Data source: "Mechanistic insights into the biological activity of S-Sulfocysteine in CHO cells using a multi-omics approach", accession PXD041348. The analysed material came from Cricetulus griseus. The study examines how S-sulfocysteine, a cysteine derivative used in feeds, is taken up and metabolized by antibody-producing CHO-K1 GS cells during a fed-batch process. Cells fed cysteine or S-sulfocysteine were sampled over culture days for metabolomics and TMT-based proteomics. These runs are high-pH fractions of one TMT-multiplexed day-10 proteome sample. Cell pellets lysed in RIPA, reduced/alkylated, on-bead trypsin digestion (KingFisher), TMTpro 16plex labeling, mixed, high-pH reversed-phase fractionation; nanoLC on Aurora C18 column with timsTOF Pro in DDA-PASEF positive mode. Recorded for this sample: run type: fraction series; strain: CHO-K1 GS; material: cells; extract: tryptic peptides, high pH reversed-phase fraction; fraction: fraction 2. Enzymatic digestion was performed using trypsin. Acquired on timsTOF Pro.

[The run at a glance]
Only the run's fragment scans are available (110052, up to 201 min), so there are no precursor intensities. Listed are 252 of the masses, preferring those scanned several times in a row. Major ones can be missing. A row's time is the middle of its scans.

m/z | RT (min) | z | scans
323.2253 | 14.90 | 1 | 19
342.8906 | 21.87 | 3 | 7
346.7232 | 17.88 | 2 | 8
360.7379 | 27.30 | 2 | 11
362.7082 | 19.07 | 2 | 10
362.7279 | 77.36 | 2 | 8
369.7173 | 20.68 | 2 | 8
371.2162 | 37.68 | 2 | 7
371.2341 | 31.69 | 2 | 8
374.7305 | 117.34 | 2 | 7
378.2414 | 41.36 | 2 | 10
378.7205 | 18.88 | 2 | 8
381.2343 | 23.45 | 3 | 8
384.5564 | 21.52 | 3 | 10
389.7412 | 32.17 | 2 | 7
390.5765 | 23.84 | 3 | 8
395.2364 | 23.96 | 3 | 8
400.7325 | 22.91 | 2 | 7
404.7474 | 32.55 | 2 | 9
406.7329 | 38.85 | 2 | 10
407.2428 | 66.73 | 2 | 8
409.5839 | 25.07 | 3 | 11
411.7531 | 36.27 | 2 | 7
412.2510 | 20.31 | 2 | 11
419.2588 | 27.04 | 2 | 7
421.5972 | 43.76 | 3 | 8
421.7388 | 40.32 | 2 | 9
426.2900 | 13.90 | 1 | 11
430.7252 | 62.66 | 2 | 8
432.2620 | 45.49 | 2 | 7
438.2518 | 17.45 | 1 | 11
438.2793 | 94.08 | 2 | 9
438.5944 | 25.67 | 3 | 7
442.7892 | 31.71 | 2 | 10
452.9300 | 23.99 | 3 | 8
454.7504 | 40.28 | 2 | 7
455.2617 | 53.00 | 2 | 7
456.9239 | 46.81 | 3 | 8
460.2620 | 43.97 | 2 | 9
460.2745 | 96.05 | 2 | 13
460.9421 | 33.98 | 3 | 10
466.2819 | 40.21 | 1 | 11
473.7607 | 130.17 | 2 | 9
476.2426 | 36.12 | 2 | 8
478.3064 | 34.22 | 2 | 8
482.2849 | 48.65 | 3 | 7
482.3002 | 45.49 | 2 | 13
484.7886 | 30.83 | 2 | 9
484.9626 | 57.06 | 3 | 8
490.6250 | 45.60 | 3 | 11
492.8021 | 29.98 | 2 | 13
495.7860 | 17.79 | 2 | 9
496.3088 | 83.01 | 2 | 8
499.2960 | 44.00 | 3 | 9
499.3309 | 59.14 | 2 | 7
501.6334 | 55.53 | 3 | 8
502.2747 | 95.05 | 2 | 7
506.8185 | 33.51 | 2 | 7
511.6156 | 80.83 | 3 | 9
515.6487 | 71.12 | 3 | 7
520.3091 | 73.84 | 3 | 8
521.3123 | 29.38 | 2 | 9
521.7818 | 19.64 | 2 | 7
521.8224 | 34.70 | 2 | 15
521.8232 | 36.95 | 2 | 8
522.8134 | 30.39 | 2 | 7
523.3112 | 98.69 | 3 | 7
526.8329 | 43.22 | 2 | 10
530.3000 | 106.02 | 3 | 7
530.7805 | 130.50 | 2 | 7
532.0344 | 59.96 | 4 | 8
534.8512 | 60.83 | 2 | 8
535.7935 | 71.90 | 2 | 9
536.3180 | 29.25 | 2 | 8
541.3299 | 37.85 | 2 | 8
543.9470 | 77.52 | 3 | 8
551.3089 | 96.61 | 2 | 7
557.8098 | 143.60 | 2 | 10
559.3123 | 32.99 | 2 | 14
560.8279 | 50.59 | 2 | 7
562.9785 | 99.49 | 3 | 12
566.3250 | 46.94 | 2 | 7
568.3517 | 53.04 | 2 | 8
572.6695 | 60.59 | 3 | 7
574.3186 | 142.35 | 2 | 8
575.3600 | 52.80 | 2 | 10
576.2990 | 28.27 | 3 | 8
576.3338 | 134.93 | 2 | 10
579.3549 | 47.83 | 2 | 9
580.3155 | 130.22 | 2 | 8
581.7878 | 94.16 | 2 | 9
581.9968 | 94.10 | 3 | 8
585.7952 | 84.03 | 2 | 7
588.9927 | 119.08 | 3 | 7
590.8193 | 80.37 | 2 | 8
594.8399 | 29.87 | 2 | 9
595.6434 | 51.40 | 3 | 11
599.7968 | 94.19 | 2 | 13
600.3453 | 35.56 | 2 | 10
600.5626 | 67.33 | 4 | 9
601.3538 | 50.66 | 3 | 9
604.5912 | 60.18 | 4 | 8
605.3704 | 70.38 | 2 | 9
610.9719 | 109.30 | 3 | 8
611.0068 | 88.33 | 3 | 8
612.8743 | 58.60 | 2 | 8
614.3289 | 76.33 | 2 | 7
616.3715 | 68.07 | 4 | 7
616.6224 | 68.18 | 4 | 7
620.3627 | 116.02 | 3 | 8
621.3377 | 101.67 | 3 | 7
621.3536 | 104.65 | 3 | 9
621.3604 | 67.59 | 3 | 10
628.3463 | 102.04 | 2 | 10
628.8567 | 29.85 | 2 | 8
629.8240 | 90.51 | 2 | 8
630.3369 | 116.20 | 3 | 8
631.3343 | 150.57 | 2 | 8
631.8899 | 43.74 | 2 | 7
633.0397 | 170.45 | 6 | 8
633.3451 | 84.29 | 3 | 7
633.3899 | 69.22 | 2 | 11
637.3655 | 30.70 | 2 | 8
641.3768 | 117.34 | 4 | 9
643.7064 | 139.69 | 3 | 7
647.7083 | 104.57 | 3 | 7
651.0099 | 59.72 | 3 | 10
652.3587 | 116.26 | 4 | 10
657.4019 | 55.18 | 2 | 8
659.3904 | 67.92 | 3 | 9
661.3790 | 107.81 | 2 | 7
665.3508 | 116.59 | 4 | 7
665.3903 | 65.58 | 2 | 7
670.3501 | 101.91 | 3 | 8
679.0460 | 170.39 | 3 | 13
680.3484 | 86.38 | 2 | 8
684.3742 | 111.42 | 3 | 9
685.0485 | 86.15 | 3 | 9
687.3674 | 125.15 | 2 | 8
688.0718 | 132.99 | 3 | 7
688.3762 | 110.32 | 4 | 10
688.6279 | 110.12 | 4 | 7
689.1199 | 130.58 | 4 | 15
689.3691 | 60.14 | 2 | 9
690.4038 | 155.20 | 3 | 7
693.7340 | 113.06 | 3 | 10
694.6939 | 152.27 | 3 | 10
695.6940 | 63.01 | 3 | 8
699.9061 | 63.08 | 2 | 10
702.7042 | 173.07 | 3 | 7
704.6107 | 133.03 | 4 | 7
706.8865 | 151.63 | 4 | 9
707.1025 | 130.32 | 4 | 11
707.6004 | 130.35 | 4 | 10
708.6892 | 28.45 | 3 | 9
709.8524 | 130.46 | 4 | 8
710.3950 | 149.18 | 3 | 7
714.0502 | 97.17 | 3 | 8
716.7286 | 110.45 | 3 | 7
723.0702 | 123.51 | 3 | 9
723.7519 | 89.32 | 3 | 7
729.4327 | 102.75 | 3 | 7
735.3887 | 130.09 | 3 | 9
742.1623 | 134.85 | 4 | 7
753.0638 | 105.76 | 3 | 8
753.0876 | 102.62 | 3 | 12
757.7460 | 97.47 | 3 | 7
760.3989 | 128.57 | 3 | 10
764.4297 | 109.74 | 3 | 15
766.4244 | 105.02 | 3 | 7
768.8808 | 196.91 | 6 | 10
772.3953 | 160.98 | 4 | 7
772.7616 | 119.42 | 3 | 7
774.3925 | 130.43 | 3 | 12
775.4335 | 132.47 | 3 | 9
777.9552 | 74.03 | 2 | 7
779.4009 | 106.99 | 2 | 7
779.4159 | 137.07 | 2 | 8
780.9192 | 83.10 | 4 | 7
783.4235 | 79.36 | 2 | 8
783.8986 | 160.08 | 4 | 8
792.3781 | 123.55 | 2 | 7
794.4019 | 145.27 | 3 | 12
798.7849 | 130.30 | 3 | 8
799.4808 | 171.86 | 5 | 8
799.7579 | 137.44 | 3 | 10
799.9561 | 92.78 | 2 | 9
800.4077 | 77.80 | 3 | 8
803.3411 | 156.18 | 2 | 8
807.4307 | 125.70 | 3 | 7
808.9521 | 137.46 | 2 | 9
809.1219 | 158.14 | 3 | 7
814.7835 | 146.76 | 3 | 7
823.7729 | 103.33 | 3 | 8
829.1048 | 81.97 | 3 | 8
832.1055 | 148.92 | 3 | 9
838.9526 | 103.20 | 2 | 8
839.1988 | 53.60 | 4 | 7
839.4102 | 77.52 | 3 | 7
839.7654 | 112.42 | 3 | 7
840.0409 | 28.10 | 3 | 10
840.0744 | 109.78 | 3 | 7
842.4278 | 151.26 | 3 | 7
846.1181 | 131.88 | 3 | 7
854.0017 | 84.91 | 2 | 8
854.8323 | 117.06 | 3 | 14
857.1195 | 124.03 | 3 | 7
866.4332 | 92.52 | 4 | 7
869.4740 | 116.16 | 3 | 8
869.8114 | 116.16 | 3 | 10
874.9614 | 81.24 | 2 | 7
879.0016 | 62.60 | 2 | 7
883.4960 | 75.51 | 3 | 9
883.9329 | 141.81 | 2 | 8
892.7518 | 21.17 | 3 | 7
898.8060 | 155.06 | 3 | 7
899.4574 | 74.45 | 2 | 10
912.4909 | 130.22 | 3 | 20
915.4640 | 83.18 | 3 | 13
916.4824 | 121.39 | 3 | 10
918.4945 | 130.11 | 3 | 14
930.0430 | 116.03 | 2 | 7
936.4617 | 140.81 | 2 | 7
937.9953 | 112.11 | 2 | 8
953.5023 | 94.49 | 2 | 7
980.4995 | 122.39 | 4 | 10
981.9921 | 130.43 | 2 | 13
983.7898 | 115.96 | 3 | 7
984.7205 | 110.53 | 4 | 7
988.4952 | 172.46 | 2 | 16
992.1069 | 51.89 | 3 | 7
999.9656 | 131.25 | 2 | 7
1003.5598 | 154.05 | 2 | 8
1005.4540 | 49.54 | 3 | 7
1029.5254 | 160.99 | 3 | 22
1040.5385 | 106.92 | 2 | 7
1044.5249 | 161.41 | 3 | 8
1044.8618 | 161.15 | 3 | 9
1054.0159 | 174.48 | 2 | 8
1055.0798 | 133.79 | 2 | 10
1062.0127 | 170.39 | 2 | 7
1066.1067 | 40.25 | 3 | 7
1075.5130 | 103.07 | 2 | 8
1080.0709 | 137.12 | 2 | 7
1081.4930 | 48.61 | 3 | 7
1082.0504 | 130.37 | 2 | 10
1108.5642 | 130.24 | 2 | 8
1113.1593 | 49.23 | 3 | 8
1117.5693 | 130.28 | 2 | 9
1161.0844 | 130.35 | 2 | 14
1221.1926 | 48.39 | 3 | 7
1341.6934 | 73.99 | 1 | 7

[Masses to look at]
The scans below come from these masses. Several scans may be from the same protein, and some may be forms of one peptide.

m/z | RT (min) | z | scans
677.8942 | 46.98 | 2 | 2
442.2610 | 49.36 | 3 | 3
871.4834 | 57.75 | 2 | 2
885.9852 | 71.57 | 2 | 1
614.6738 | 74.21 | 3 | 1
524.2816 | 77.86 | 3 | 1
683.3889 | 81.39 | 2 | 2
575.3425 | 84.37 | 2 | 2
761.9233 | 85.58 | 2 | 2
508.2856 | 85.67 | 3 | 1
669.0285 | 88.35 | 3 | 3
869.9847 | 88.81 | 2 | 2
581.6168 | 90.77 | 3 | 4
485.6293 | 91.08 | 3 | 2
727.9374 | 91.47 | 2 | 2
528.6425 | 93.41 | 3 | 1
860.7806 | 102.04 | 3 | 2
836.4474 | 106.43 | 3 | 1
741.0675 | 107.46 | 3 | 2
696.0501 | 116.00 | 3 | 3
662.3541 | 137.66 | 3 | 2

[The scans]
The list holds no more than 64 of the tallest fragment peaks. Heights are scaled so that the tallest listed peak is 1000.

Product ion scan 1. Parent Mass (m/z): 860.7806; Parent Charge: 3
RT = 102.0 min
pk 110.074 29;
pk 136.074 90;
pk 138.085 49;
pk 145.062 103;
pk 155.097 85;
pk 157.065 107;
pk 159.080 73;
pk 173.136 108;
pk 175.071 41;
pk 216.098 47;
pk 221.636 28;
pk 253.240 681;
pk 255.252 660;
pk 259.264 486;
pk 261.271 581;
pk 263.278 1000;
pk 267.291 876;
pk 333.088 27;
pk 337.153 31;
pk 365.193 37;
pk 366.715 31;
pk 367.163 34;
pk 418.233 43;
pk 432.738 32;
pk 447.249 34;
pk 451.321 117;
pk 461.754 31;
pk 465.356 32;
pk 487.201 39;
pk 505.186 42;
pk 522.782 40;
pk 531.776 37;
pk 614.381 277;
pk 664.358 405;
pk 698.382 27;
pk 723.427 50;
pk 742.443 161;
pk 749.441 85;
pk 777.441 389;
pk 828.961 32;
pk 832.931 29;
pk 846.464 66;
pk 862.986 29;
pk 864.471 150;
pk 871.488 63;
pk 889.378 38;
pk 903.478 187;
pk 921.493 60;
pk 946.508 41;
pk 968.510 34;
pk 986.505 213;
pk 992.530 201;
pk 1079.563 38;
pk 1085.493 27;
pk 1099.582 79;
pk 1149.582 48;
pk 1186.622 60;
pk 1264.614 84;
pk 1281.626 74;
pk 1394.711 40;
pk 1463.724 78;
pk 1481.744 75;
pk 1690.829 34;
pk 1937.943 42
Matched peaks: b4 (664.358), b5 (777.441), y2 (614.381), y5 (986.505), b8 (992.530), b7-H2O (903.478), y3 (742.443), b6 (864.471), y1 (451.321), imm(Y) (136.074), a5 (749.441), b11-NH3 (1264.614), y6 (1099.582), b13-H2O (1463.724), b13 (1481.744), b11 (1281.626), b6-H2O (846.464), y4 (871.488), b7 (921.493), y7 (1186.622), b10-NH3 (1149.582), internal SGA (216.098), b12 (1394.711), b9 (1079.563), y5-H2O (968.510)
Sequence: (+304.21)-TGSNISGASSDISLDEQYK(+304.21) (prob. 0.99)
From: Oxysterol-binding protein (A0A8C2QMY1)

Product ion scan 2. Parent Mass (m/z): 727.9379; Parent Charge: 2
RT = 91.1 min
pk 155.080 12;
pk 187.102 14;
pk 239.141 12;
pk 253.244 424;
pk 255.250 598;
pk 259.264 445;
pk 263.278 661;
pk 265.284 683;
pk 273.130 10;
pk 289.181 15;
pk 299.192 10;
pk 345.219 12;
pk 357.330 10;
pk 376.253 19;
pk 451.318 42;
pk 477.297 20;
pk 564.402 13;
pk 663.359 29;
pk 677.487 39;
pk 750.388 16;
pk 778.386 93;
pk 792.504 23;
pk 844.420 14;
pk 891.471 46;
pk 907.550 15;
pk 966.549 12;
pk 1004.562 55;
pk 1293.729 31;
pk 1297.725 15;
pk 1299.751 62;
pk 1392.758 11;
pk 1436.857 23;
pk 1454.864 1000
Matched peaks: p (1454.864), b5 (778.386), b7 (1004.562), b6 (891.471), y1 (451.318), y3 (677.487), b4 (663.359), y4 (792.504), b2 (477.297), b1 (376.253), a5 (750.388), y5 (907.550), y2 (564.402)
Sequence: (+304.21)-ATADDLIK(+304.21) (prob. 0.90)
From: DNA damage-binding protein 1 (Ddb1, A0A9J7FL88)

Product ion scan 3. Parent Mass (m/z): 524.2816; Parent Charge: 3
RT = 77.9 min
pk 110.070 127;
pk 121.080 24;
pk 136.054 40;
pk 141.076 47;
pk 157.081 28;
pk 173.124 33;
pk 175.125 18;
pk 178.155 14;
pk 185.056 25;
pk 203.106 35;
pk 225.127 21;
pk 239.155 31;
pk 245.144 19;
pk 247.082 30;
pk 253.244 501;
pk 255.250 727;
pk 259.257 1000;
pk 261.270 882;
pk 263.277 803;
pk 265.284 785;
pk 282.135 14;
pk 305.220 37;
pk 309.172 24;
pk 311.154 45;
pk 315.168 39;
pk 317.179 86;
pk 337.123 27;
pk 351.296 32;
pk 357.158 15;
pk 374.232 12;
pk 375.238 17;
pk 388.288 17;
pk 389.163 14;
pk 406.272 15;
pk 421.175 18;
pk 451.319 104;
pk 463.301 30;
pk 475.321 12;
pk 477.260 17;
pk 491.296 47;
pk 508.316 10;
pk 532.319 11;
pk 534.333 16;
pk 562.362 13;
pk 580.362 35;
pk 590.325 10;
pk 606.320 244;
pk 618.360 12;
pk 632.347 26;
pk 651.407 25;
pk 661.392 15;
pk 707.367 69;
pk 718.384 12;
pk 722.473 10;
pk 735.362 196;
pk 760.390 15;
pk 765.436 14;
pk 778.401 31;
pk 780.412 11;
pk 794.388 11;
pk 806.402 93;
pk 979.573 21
Matched peaks: b2 (606.320), b3 (735.362), y1 (451.319), b4 (806.402), a3 (707.367), b1 (491.296), y2 (580.362), a4 (778.401), a1 (463.301), y3 (651.407), y4 (765.436)
Sequence: (+304.21)-WDEANAEK(+304.21) (prob. 0.90)
From: Oxysterol-binding protein (A0A8C2QMY1)

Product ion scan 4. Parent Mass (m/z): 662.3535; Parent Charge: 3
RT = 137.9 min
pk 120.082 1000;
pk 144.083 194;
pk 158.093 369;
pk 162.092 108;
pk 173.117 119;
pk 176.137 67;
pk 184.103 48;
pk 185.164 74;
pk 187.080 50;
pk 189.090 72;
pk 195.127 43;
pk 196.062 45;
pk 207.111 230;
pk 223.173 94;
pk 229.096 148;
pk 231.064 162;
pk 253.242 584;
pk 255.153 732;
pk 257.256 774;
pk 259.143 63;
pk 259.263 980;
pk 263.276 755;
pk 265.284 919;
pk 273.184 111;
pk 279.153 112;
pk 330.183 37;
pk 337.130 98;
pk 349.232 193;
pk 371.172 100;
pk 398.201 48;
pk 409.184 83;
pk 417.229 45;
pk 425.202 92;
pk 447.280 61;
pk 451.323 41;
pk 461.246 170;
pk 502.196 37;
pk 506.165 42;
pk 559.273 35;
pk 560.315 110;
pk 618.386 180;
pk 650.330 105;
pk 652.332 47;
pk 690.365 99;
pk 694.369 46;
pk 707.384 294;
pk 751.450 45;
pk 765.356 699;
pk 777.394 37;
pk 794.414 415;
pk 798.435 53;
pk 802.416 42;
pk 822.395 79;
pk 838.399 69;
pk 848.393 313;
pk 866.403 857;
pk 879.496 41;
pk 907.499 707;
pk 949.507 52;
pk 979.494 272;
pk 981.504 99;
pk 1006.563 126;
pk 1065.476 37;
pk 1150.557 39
Matched peaks: imm(F) (120.082), b5 (866.403), y8 (907.499), b4 (765.356), y7 (794.414), y1-NH3 (158.093), b5-H2O (848.393), y6 (707.384), b6 (979.494), y4 (461.246), y9 (1006.563), y5 (560.315), b3 (650.330), y2-NH3 (259.143), y7-NH3 (777.394)
Sequence: (+304.21)-ETDDTLVLSFVGQTR (prob. 0.99)
From: DNA damage-binding protein 1 (Ddb1, A0A9J7FL88)

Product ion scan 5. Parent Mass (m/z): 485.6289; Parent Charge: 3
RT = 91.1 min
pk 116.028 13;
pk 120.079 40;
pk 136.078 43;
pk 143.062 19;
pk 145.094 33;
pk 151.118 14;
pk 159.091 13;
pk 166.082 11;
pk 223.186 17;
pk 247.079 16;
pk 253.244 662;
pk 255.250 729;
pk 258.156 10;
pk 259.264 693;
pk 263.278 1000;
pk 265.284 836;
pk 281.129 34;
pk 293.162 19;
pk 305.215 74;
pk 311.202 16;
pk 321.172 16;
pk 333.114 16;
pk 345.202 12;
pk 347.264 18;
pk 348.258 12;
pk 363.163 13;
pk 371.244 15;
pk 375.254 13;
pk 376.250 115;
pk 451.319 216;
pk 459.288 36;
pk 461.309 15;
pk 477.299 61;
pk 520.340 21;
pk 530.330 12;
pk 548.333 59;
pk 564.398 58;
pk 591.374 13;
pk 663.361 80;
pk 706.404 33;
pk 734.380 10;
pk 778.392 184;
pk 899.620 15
Same neutral mass as scan 2, in a different charge state and at about the same time. Shared peaks include that scan's b1, b2, b4, b5, y1 and y2.
Matched peaks: y1 (451.319), b5 (778.392), b1 (376.250), b4 (663.361), intact tag (305.215), b2 (477.299), b3 (548.333), y2 (564.398), b2-H2O (459.288), a3 (520.340), a1 (348.258), b3-H2O (530.330)
Sequence: (+304.21)-ATADDLIK(+304.21) (prob. 0.99)
From: DNA damage-binding protein 1 (Ddb1, A0A9J7FL88)

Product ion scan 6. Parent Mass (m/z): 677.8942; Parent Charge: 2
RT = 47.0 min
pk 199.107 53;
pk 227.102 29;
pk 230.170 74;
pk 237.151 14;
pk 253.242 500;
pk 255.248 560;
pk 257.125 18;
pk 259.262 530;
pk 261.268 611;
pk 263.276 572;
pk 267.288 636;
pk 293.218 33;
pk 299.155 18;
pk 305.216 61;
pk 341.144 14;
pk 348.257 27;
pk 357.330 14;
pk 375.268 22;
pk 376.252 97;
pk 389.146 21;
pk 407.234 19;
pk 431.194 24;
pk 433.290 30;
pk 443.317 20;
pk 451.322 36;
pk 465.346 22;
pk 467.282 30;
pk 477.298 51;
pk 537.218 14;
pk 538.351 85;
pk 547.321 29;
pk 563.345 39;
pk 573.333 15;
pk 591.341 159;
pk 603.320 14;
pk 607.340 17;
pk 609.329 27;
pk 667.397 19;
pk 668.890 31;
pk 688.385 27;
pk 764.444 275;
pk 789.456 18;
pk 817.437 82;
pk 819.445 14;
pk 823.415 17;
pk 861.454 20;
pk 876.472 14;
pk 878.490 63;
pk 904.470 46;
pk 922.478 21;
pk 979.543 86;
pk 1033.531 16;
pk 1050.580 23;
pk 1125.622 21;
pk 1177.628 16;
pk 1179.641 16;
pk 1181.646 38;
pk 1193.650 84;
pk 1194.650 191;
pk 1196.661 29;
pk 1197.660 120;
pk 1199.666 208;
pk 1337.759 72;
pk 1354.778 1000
Matched peaks: p (1354.778), y4 (764.444), b3 (591.341), b1 (376.252), y6 (979.543), y2 (538.351), b5 (817.437), y5 (878.490), intact tag (305.216), b2 (477.298), b6 (904.470), a3 (563.345), y1 (451.322), p-H2O(2+) (668.890), a1 (348.257), y5-NH3 (861.454), y3 (667.397), b3-H2O (573.333), a6 (876.472)
Sequence: (+304.21)-ATNPESK(+304.21) (prob. 0.99)
From: 14-3-3 protein theta (Ywhaq, A0A8C2N6A1)

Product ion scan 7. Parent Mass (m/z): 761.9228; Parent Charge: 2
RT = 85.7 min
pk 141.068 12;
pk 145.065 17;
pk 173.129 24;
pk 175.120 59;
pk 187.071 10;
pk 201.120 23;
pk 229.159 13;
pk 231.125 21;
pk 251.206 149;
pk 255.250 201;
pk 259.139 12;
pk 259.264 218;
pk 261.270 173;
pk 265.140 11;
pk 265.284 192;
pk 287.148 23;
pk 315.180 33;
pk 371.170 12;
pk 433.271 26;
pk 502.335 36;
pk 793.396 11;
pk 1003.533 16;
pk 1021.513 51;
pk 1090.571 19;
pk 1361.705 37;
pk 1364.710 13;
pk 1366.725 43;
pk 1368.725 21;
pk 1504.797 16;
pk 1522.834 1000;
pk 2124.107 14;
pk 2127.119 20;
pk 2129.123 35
Matched peaks: p (1522.834), y1 (175.120), b7 (1021.513), y4 (502.335), b1 (433.271), y10 (1090.571), y9 (1003.533), y2-NH3 (259.139), b5 (793.396)
Sequence: (+304.21)-QSGESIDIITR (prob. 0.90)
From: DNA damage-binding protein 1 (Ddb1, A0A9J7FL88)

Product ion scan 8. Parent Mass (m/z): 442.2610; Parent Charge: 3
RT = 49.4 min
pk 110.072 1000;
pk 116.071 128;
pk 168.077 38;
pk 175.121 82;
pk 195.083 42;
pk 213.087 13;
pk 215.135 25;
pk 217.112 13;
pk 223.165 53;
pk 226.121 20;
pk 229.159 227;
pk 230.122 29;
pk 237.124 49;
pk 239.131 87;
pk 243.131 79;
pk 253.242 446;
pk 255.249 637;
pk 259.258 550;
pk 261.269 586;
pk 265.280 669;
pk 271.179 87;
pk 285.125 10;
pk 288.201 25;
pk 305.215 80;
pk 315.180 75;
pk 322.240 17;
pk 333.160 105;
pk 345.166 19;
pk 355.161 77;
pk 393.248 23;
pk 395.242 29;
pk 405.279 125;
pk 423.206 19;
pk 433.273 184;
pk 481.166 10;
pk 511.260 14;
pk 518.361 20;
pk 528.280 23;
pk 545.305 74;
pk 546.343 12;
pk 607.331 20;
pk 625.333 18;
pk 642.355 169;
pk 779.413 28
Matched peaks: imm(H) (110.072), b1 (433.273), y5 (642.355), a1 (405.279), y2-NH3 (271.179), y1 (175.121), intact tag (305.215), internal PQE (355.161), y4 (545.305), y6 (779.413), y2 (288.201), y4-NH3 (528.280), a2 (518.361), y5-NH3 (625.333)
Sequence: (+304.21)-QIHPQELR (prob. 0.90)
From: DNA damage-binding protein 1 (Ddb1, A0A9J7FL88)

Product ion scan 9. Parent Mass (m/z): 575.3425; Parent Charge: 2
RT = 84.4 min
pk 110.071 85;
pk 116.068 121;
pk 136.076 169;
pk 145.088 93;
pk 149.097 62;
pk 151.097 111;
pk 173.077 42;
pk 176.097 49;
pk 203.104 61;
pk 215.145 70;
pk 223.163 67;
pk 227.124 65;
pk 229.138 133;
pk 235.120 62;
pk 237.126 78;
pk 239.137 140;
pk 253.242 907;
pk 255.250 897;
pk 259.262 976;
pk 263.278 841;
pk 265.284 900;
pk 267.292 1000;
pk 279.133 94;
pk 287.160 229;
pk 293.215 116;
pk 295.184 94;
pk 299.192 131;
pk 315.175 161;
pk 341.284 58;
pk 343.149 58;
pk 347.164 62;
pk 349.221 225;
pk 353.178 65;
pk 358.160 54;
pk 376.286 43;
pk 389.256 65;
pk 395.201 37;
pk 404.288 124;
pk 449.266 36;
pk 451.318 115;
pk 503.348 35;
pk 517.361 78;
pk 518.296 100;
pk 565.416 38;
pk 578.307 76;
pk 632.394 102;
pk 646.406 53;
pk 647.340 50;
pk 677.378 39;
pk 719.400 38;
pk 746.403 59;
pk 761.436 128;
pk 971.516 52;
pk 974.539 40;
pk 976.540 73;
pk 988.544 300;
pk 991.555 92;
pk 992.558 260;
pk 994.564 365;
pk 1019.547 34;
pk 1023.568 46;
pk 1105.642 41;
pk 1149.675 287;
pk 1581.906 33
Matched peaks: b4 (761.436), b1 (404.288), b3 (632.394), y4 (518.296), y3 (389.256), y6 (746.403), y5 (647.340), a1 (376.286), b2 (503.348)
Sequence: (+304.21)-VVEELTR (prob. 0.90)
From: DNA damage-binding protein 1 (Ddb1, A0A9J7FL88)

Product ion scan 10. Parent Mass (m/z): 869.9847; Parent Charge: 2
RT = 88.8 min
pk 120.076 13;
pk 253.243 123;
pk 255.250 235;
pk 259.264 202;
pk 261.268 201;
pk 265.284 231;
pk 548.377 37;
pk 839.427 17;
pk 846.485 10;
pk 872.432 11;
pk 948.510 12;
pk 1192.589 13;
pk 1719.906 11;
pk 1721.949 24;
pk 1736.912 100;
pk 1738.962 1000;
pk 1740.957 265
Matched peaks: p (1738.962), y2 (548.377), b6 (948.510)
Sequence: (+304.21)-IGAC(+57.02)ELNEPK(+304.21) (prob. 0.60)
From: ATP-dependent RNA helicase DHX29 (DHX29, A0A061IH80), if the peptide is right

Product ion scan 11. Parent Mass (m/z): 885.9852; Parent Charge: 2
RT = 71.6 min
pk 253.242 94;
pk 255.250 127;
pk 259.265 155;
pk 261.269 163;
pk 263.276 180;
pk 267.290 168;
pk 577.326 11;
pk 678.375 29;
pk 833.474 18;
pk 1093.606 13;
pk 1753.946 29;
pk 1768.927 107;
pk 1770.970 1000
Matched peaks: p (1770.970), b4 (678.375), y7 (1093.606), b3 (577.326)
Sequence: (+304.21)-NSATPSELSEK(+304.21) (prob. 0.60)
From: Optineurin (I79_001801, G3GVQ4), if the peptide is right

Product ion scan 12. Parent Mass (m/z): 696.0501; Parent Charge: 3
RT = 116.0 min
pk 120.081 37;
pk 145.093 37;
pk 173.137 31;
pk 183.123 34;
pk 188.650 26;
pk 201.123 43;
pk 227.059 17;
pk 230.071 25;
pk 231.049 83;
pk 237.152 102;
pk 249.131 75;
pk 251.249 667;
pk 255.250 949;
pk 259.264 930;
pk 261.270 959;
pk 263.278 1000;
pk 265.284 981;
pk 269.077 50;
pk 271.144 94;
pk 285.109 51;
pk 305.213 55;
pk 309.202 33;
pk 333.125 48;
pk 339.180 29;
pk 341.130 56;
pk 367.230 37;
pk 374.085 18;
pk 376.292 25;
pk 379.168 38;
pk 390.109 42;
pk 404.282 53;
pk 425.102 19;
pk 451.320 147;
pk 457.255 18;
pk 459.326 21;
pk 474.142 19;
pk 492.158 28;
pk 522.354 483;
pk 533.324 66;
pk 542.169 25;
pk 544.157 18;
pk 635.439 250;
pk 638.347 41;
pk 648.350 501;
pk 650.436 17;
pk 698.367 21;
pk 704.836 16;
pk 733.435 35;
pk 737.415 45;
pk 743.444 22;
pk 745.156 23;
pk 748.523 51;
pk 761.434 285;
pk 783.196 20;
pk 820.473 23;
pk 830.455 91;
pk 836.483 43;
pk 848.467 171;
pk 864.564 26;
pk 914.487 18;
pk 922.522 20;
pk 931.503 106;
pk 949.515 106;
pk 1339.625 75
Matched peaks: b3 (648.350), y2 (522.354), b4 (761.434), y3 (635.439), b5 (848.467), y1 (451.320), b6-H2O (931.503), b6 (949.515), b5-H2O (830.455), b2 (533.324), intact tag (305.213), b1 (404.282), y4 (748.523), internal C(+57.02)ND (390.109), a4 (733.435), a5 (820.473)
Sequence: (+304.21)-VEDLSTC(+57.02)NDLIAK(+304.21) (prob. 0.95)
From: Oxysterol-binding protein (A0A8C2QMY1)

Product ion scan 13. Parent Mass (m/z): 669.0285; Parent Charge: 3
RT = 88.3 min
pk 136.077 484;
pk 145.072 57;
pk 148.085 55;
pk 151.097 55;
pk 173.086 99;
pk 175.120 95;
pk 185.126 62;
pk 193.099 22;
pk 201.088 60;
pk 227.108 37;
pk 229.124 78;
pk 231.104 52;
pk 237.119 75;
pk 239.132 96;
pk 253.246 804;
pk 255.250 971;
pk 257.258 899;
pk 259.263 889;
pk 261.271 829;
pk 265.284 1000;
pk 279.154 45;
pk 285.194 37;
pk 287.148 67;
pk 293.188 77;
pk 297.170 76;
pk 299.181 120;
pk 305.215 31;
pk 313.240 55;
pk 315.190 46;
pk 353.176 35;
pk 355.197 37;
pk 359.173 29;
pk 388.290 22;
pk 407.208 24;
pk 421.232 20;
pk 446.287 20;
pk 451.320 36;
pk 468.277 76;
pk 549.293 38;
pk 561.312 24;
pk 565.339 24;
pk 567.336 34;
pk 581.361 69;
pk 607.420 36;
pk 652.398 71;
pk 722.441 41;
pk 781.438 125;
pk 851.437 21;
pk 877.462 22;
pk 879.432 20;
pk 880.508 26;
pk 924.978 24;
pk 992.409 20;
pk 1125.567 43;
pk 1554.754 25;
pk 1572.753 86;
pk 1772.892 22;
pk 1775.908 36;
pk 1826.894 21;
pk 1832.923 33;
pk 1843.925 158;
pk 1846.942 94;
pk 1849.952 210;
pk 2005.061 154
Matched peaks: imm(Y) (136.077), p (2005.061), b4 (781.438), b1 (468.277), b3 (652.398), b2 (581.361), y7 (1125.567), y3 (722.441), y2 (607.420), y1 (451.320), intact tag (305.215), b5 (880.508), b11 (1554.754), y5-NH3 (877.462)
Sequence: (+304.21)-YLAEVAC(+57.02)GDDRK(+304.21) (prob. 0.90)
From: 14-3-3 protein theta (Ywhaq, A0A8C2N6A1)

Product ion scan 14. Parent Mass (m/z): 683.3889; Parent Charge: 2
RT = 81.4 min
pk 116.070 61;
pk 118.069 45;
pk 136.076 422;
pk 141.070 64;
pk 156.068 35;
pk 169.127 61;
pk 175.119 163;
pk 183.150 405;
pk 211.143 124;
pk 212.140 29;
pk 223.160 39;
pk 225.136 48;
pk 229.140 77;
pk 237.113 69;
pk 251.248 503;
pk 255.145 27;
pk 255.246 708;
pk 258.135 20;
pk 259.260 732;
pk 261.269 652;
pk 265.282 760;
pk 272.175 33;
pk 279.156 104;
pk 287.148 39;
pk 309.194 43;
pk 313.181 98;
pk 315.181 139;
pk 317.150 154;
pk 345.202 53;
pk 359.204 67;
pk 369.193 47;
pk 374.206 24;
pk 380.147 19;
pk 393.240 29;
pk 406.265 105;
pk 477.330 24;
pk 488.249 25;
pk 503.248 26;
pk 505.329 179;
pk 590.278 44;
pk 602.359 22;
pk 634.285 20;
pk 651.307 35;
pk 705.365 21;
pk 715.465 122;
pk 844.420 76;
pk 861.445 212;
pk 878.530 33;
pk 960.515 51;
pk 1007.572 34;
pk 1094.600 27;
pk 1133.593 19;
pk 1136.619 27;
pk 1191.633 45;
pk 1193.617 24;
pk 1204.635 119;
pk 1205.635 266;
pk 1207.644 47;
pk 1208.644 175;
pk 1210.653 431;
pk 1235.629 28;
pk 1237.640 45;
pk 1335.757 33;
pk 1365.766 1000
Matched peaks: p (1365.766), imm(Y) (136.076), y7 (861.445), b2 (505.329), y1 (175.119), y5-H2O(2+) (317.150), b4 (715.465), b1 (406.265), y7-NH3 (844.420), y3 (359.204), y8 (960.515), y5 (651.307), b6 (1007.572), b5 (878.530), y2 (272.175), y2-NH3 (255.145), b7 (1094.600), y4 (488.249), a2 (477.330), y5-NH3 (634.285)
Sequence: (+304.21)-TVPLYESPR (prob. 0.99)
From: DNA damage-binding protein 1 (Ddb1, A0A9J7FL88)

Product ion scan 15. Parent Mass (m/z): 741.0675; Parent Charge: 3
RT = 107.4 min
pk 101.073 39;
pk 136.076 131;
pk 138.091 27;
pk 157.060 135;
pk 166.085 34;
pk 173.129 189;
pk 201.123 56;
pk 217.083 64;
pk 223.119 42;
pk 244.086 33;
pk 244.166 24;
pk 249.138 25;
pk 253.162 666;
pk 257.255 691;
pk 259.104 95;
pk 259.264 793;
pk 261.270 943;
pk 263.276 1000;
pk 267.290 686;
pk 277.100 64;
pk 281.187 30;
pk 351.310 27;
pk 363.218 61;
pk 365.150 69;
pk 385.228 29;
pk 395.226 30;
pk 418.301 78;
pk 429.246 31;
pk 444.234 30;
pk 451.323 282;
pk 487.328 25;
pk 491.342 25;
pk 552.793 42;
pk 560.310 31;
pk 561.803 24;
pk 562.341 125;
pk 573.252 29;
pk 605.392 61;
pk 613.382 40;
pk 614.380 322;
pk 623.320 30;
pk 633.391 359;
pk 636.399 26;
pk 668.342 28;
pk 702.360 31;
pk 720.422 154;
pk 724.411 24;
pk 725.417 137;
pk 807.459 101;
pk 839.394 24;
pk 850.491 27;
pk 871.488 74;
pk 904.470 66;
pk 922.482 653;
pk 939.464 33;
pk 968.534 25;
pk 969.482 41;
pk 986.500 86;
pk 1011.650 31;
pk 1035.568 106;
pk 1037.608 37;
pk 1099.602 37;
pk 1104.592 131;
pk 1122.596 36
Against scan 1, this peptide measures about 359.14 Da lighter. The peaks in common include that scan's y1, y2, y4, y5 and y6. Moved by the same mass: that scan's b5 to 418.301 (b1 here), b8 to 633.391 (b4 here), b9 to 720.422 (b5 here), b11 to 922.482 (b7 here), b12 to 1035.568 (b8 here).
Matched peaks: b7 (922.482), b4 (633.391), y2 (614.380), y1 (451.323), b5 (720.422), y3-NH3 (725.417), imm(Y) (136.076), b9-H2O (1104.592), b8 (1035.568), b6 (807.459), y5 (986.500), b1 (418.301), y4 (871.488), b7-H2O (904.470), a4 (605.392), y3-NH3(2+) (363.218), y5-NH3 (969.482), y6 (1099.602), b9 (1122.596), b2-H2O (487.328)
Sequence: (+304.21)-ISGASSDISLDEQYK(+304.21) (prob. 0.99)
From: Oxysterol-binding protein (A0A8C2QMY1)

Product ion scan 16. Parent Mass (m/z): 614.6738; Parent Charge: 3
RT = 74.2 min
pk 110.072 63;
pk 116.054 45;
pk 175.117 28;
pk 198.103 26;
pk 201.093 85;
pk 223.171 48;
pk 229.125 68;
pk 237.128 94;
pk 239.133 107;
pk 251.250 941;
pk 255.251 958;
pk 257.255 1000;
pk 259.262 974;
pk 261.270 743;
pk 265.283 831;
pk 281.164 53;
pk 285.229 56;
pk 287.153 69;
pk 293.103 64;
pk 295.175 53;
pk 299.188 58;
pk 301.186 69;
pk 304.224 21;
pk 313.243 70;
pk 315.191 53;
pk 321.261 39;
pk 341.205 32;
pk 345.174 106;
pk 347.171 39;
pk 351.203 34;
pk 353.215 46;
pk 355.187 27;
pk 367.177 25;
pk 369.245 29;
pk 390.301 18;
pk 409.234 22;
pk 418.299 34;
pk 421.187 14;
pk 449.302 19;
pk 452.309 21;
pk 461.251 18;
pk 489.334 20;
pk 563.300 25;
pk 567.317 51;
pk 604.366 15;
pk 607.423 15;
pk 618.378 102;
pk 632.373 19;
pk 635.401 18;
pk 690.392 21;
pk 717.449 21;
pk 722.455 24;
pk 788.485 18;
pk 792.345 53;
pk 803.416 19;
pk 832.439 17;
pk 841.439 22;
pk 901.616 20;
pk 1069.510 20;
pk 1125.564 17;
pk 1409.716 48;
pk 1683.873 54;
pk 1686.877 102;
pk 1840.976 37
Against scan 13, this peptide measures about 163.06 Da lighter. Shared peaks include that scan's y2, y3 and y7. Moved by the same mass: scan 13's b2 to 418.299 (b1 here), b3 to 489.334 (b2 here), b4 to 618.378 (b3 here), b5 to 717.449 (b4 here).
Matched peaks: b3 (618.378), y3-NH3(2+) (353.215), b1 (418.299), y3 (722.455), b4 (717.449), b2 (489.334), b5 (788.485), a1 (390.301), y7 (1125.564), y2 (607.423)
Sequence: (+304.21)-LAEVAC(+57.02)GDDRK(+304.21) (prob. 0.65)
From: 14-3-3 protein theta (Ywhaq, A0A8C2N6A1), if the peptide is right

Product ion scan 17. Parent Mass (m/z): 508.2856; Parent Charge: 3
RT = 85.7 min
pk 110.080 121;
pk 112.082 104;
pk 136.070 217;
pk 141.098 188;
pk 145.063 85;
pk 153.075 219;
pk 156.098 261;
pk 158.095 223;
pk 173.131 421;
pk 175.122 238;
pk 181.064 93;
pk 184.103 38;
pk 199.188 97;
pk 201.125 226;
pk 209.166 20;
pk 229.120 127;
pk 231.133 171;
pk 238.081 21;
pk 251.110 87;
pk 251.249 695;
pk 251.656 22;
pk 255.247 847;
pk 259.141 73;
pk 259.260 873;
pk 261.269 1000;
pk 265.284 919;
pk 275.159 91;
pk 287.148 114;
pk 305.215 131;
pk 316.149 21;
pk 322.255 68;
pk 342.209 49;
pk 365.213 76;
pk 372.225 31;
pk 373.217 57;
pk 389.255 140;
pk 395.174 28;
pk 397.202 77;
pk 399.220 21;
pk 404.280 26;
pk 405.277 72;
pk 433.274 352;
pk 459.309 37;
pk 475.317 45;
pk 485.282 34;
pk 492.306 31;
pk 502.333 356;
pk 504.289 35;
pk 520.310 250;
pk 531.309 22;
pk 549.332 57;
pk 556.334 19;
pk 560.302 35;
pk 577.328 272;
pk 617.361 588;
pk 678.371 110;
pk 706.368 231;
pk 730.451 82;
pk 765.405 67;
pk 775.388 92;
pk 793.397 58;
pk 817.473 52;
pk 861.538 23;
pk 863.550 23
Same neutral mass as scan 7, at another charge and at about the same time. The peaks in common include that scan's b1, b5, y1 and y4.
Matched peaks: y5 (617.361), y4 (502.333), b1 (433.274), b3 (577.328), b2 (520.310), y1 (175.122), b4 (706.368), y1-NH3 (158.095), y3 (389.255), intact tag (305.215), a4 (678.371), b5-H2O (775.388), y6 (730.451), y2-NH3 (259.141), a1 (405.277), a5 (765.405), b5 (793.397), a3 (549.332), y7 (817.473), b3-NH3 (560.302), y3-NH3 (372.225), a2 (492.306), internal SID (316.149)
Sequence: (+304.21)-QSGESIDIITR (prob. 0.99)
From: DNA damage-binding protein 1 (Ddb1, A0A9J7FL88)

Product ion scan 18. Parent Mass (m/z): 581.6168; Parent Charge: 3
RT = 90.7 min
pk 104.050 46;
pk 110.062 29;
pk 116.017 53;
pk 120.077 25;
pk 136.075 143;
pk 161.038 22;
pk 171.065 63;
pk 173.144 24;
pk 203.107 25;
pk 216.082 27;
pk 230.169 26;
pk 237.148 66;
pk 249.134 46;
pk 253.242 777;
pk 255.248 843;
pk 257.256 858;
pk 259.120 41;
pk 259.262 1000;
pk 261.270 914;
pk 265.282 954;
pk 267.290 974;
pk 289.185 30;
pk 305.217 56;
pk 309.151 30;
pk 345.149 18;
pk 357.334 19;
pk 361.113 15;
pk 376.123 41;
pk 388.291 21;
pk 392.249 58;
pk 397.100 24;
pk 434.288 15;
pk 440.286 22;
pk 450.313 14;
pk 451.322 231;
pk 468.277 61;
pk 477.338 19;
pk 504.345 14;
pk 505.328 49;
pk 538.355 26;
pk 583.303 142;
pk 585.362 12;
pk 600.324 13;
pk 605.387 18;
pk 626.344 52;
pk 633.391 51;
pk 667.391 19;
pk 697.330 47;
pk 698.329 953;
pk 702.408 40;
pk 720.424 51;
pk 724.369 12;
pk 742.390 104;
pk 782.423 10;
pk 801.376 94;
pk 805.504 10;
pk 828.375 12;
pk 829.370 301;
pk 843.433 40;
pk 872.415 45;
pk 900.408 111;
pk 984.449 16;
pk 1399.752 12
Matched peaks: b3 (698.329), b4 (829.370), y1 (451.322), imm(Y) (136.075), b2 (583.303), b5 (900.408), y3 (742.390), a4 (801.376), b1 (468.277), a5 (872.415), y4 (843.433), a1 (440.286), y1-NH3 (434.288)
Sequence: (+304.21)-YDDMATC(+57.02)MK(+304.21) (prob. 0.99)
From: 14-3-3 protein theta (Ywhaq, A0A8C2N6A1)

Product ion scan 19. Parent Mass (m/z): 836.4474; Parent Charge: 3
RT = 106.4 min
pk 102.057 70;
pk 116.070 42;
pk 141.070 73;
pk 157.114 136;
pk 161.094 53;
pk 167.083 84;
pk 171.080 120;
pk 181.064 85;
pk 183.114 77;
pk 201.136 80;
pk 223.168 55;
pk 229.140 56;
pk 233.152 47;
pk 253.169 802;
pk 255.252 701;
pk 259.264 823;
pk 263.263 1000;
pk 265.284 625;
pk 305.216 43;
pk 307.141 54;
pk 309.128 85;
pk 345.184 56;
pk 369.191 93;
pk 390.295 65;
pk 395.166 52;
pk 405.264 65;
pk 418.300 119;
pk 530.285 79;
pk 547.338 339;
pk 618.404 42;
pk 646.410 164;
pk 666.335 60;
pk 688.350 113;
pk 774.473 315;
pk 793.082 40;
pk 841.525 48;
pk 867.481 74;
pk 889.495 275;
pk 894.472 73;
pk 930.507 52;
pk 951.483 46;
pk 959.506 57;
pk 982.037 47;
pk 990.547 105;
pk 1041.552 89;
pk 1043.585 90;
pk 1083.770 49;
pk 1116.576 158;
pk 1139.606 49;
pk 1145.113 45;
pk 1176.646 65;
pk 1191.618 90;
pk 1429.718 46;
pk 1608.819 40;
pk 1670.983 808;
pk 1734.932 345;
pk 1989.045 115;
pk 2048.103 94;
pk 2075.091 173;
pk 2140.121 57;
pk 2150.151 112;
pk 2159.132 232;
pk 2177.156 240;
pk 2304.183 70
Matched peaks: b2 (547.338), b4 (774.473), b5 (889.495), b19 (2177.156), b19-H2O (2159.132), b3 (646.410), b8-H2O (1116.576), b1 (418.300), b17 (1989.045), b6 (990.547), y10 (1043.585), b9 (1191.618), b14(2+) (867.481), b16(2+) (959.506), y9 (930.507), intact tag (305.216), a3 (618.404)
Sequence: (+304.21)-IEVQDTSGGTTALRPSASTQAL (prob. 0.99)
From: DNA damage-binding protein 1 (Ddb1, A0A9J7FL88)

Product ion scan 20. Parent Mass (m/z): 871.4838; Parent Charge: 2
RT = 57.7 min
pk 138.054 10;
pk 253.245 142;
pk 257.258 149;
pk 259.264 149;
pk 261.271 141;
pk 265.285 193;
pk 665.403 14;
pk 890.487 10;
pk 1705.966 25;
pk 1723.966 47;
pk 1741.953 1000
Matched peaks: p (1741.953), b7 (890.487)
Sequence: (+304.21)-SAEAGAVGEQSK(+304.21) (prob. 0.60)
From: ATP-dependent RNA helicase DHX29 (DHX29, A0A061IH80), if the peptide is right

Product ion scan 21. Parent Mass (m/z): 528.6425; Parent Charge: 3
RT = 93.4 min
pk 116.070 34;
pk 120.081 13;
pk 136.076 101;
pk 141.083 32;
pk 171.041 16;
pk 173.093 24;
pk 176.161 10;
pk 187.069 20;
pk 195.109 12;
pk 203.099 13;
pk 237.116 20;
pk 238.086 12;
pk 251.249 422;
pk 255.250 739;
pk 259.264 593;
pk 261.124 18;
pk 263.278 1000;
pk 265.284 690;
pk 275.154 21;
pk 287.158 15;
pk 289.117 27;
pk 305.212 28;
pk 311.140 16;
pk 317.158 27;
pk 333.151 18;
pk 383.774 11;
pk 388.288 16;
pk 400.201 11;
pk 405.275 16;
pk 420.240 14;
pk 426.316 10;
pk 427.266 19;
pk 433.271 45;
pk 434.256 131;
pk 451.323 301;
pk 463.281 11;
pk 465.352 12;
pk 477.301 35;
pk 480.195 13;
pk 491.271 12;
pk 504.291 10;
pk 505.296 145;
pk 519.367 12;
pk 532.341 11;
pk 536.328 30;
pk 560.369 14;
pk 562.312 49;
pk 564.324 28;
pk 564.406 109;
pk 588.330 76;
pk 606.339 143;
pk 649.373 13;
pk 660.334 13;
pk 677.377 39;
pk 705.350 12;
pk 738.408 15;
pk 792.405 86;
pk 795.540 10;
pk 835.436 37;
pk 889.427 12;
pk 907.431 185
Compared with scan 5, the neutral mass is about 129.04 Da heavier. Shared peaks include scan 5's y1 and y2. Moved by the same mass: scan 5's b1 to 505.296 (b2 here), b2 to 606.339 (b3 here), b3 to 677.377 (b4 here), b4 to 792.405 (b5 here), b5 to 907.431 (b6 here).
Matched peaks: y1 (451.323), b6 (907.431), b2 (505.296), b3 (606.339), b1 (434.256), y2 (564.406), b5 (792.405), b3-H2O (588.330), b4 (677.377), a2 (477.301), intact tag (305.212), b6-H2O (889.427)
Sequence: (+304.21)-EATADDLIK(+304.21) (prob. 0.99)
From: DNA damage-binding protein 1 (Ddb1, A0A9J7FL88)

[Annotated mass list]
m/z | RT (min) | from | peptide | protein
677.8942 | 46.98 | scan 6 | (+304.21)-ATNPESK(+304.21) | Ywhaq
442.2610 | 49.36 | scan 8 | (+304.21)-QIHPQELR | Ddb1
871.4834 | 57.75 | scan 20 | (+304.21)-SAEAGAVGEQSK(+304.21) (uncertain) | DHX29, if the peptide is right
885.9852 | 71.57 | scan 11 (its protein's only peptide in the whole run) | (+304.21)-NSATPSELSEK(+304.21) (uncertain) | Optineurin (G3GVQ4), if the peptide is right (rests on one peptide)
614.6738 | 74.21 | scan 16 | (+304.21)-LAEVAC(+57.02)GDDRK(+304.21) (uncertain) | Ywhaq, if the peptide is right
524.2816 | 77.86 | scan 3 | (+304.21)-WDEANAEK(+304.21) | Oxysterol-binding protein (A0A8C2QMY1)
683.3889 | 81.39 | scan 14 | (+304.21)-TVPLYESPR | Ddb1
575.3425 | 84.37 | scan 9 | (+304.21)-VVEELTR | Ddb1
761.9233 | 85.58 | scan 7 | (+304.21)-QSGESIDIITR | Ddb1
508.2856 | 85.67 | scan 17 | (+304.21)-QSGESIDIITR | Ddb1
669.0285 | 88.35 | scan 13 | (+304.21)-YLAEVAC(+57.02)GDDRK(+304.21) | Ywhaq
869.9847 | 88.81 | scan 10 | (+304.21)-IGAC(+57.02)ELNEPK(+304.21) (uncertain) | DHX29, if the peptide is right
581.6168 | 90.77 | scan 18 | (+304.21)-YDDMATC(+57.02)MK(+304.21) | Ywhaq
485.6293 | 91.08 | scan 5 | (+304.21)-ATADDLIK(+304.21) | Ddb1
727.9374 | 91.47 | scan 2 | (+304.21)-ATADDLIK(+304.21) | Ddb1
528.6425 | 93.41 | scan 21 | (+304.21)-EATADDLIK(+304.21) | Ddb1
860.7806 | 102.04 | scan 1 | (+304.21)-TGSNISGASSDISLDEQYK(+304.21) | Oxysterol-binding protein (A0A8C2QMY1)
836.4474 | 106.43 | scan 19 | (+304.21)-IEVQDTSGGTTALRPSASTQAL | Ddb1
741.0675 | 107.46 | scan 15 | (+304.21)-ISGASSDISLDEQYK(+304.21) | Oxysterol-binding protein (A0A8C2QMY1)
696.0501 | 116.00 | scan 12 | (+304.21)-VEDLSTC(+57.02)NDLIAK(+304.21) | Oxysterol-binding protein (A0A8C2QMY1)
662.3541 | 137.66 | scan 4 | (+304.21)-ETDDTLVLSFVGQTR | Ddb1

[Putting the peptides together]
- Scans 1, 3, 12 and 15: 4 peptides of Oxysterol-binding protein (A0A8C2QMY1). These scans cover residues 216-228, 375-393 and 727-734 of its 805 residues.
- Scans 2, 4, 5, 7, 8, 9, 14, 17, 19 and 21: 8 peptides of DNA damage-binding protein 1 (Ddb1, A0A9J7FL88). These scans cover residues 93-103, 432-446, 532-539, 726-734, 752-773 and 1135-1150 of its 1152 residues.
- Scans 6, 13 and 18: 3 peptides of 14-3-3 protein theta (Ywhaq, A0A8C2N6A1). These scans cover residues 19-27, 109-115 and 128-139 of its 245 residues. Scan 16 may belong here too.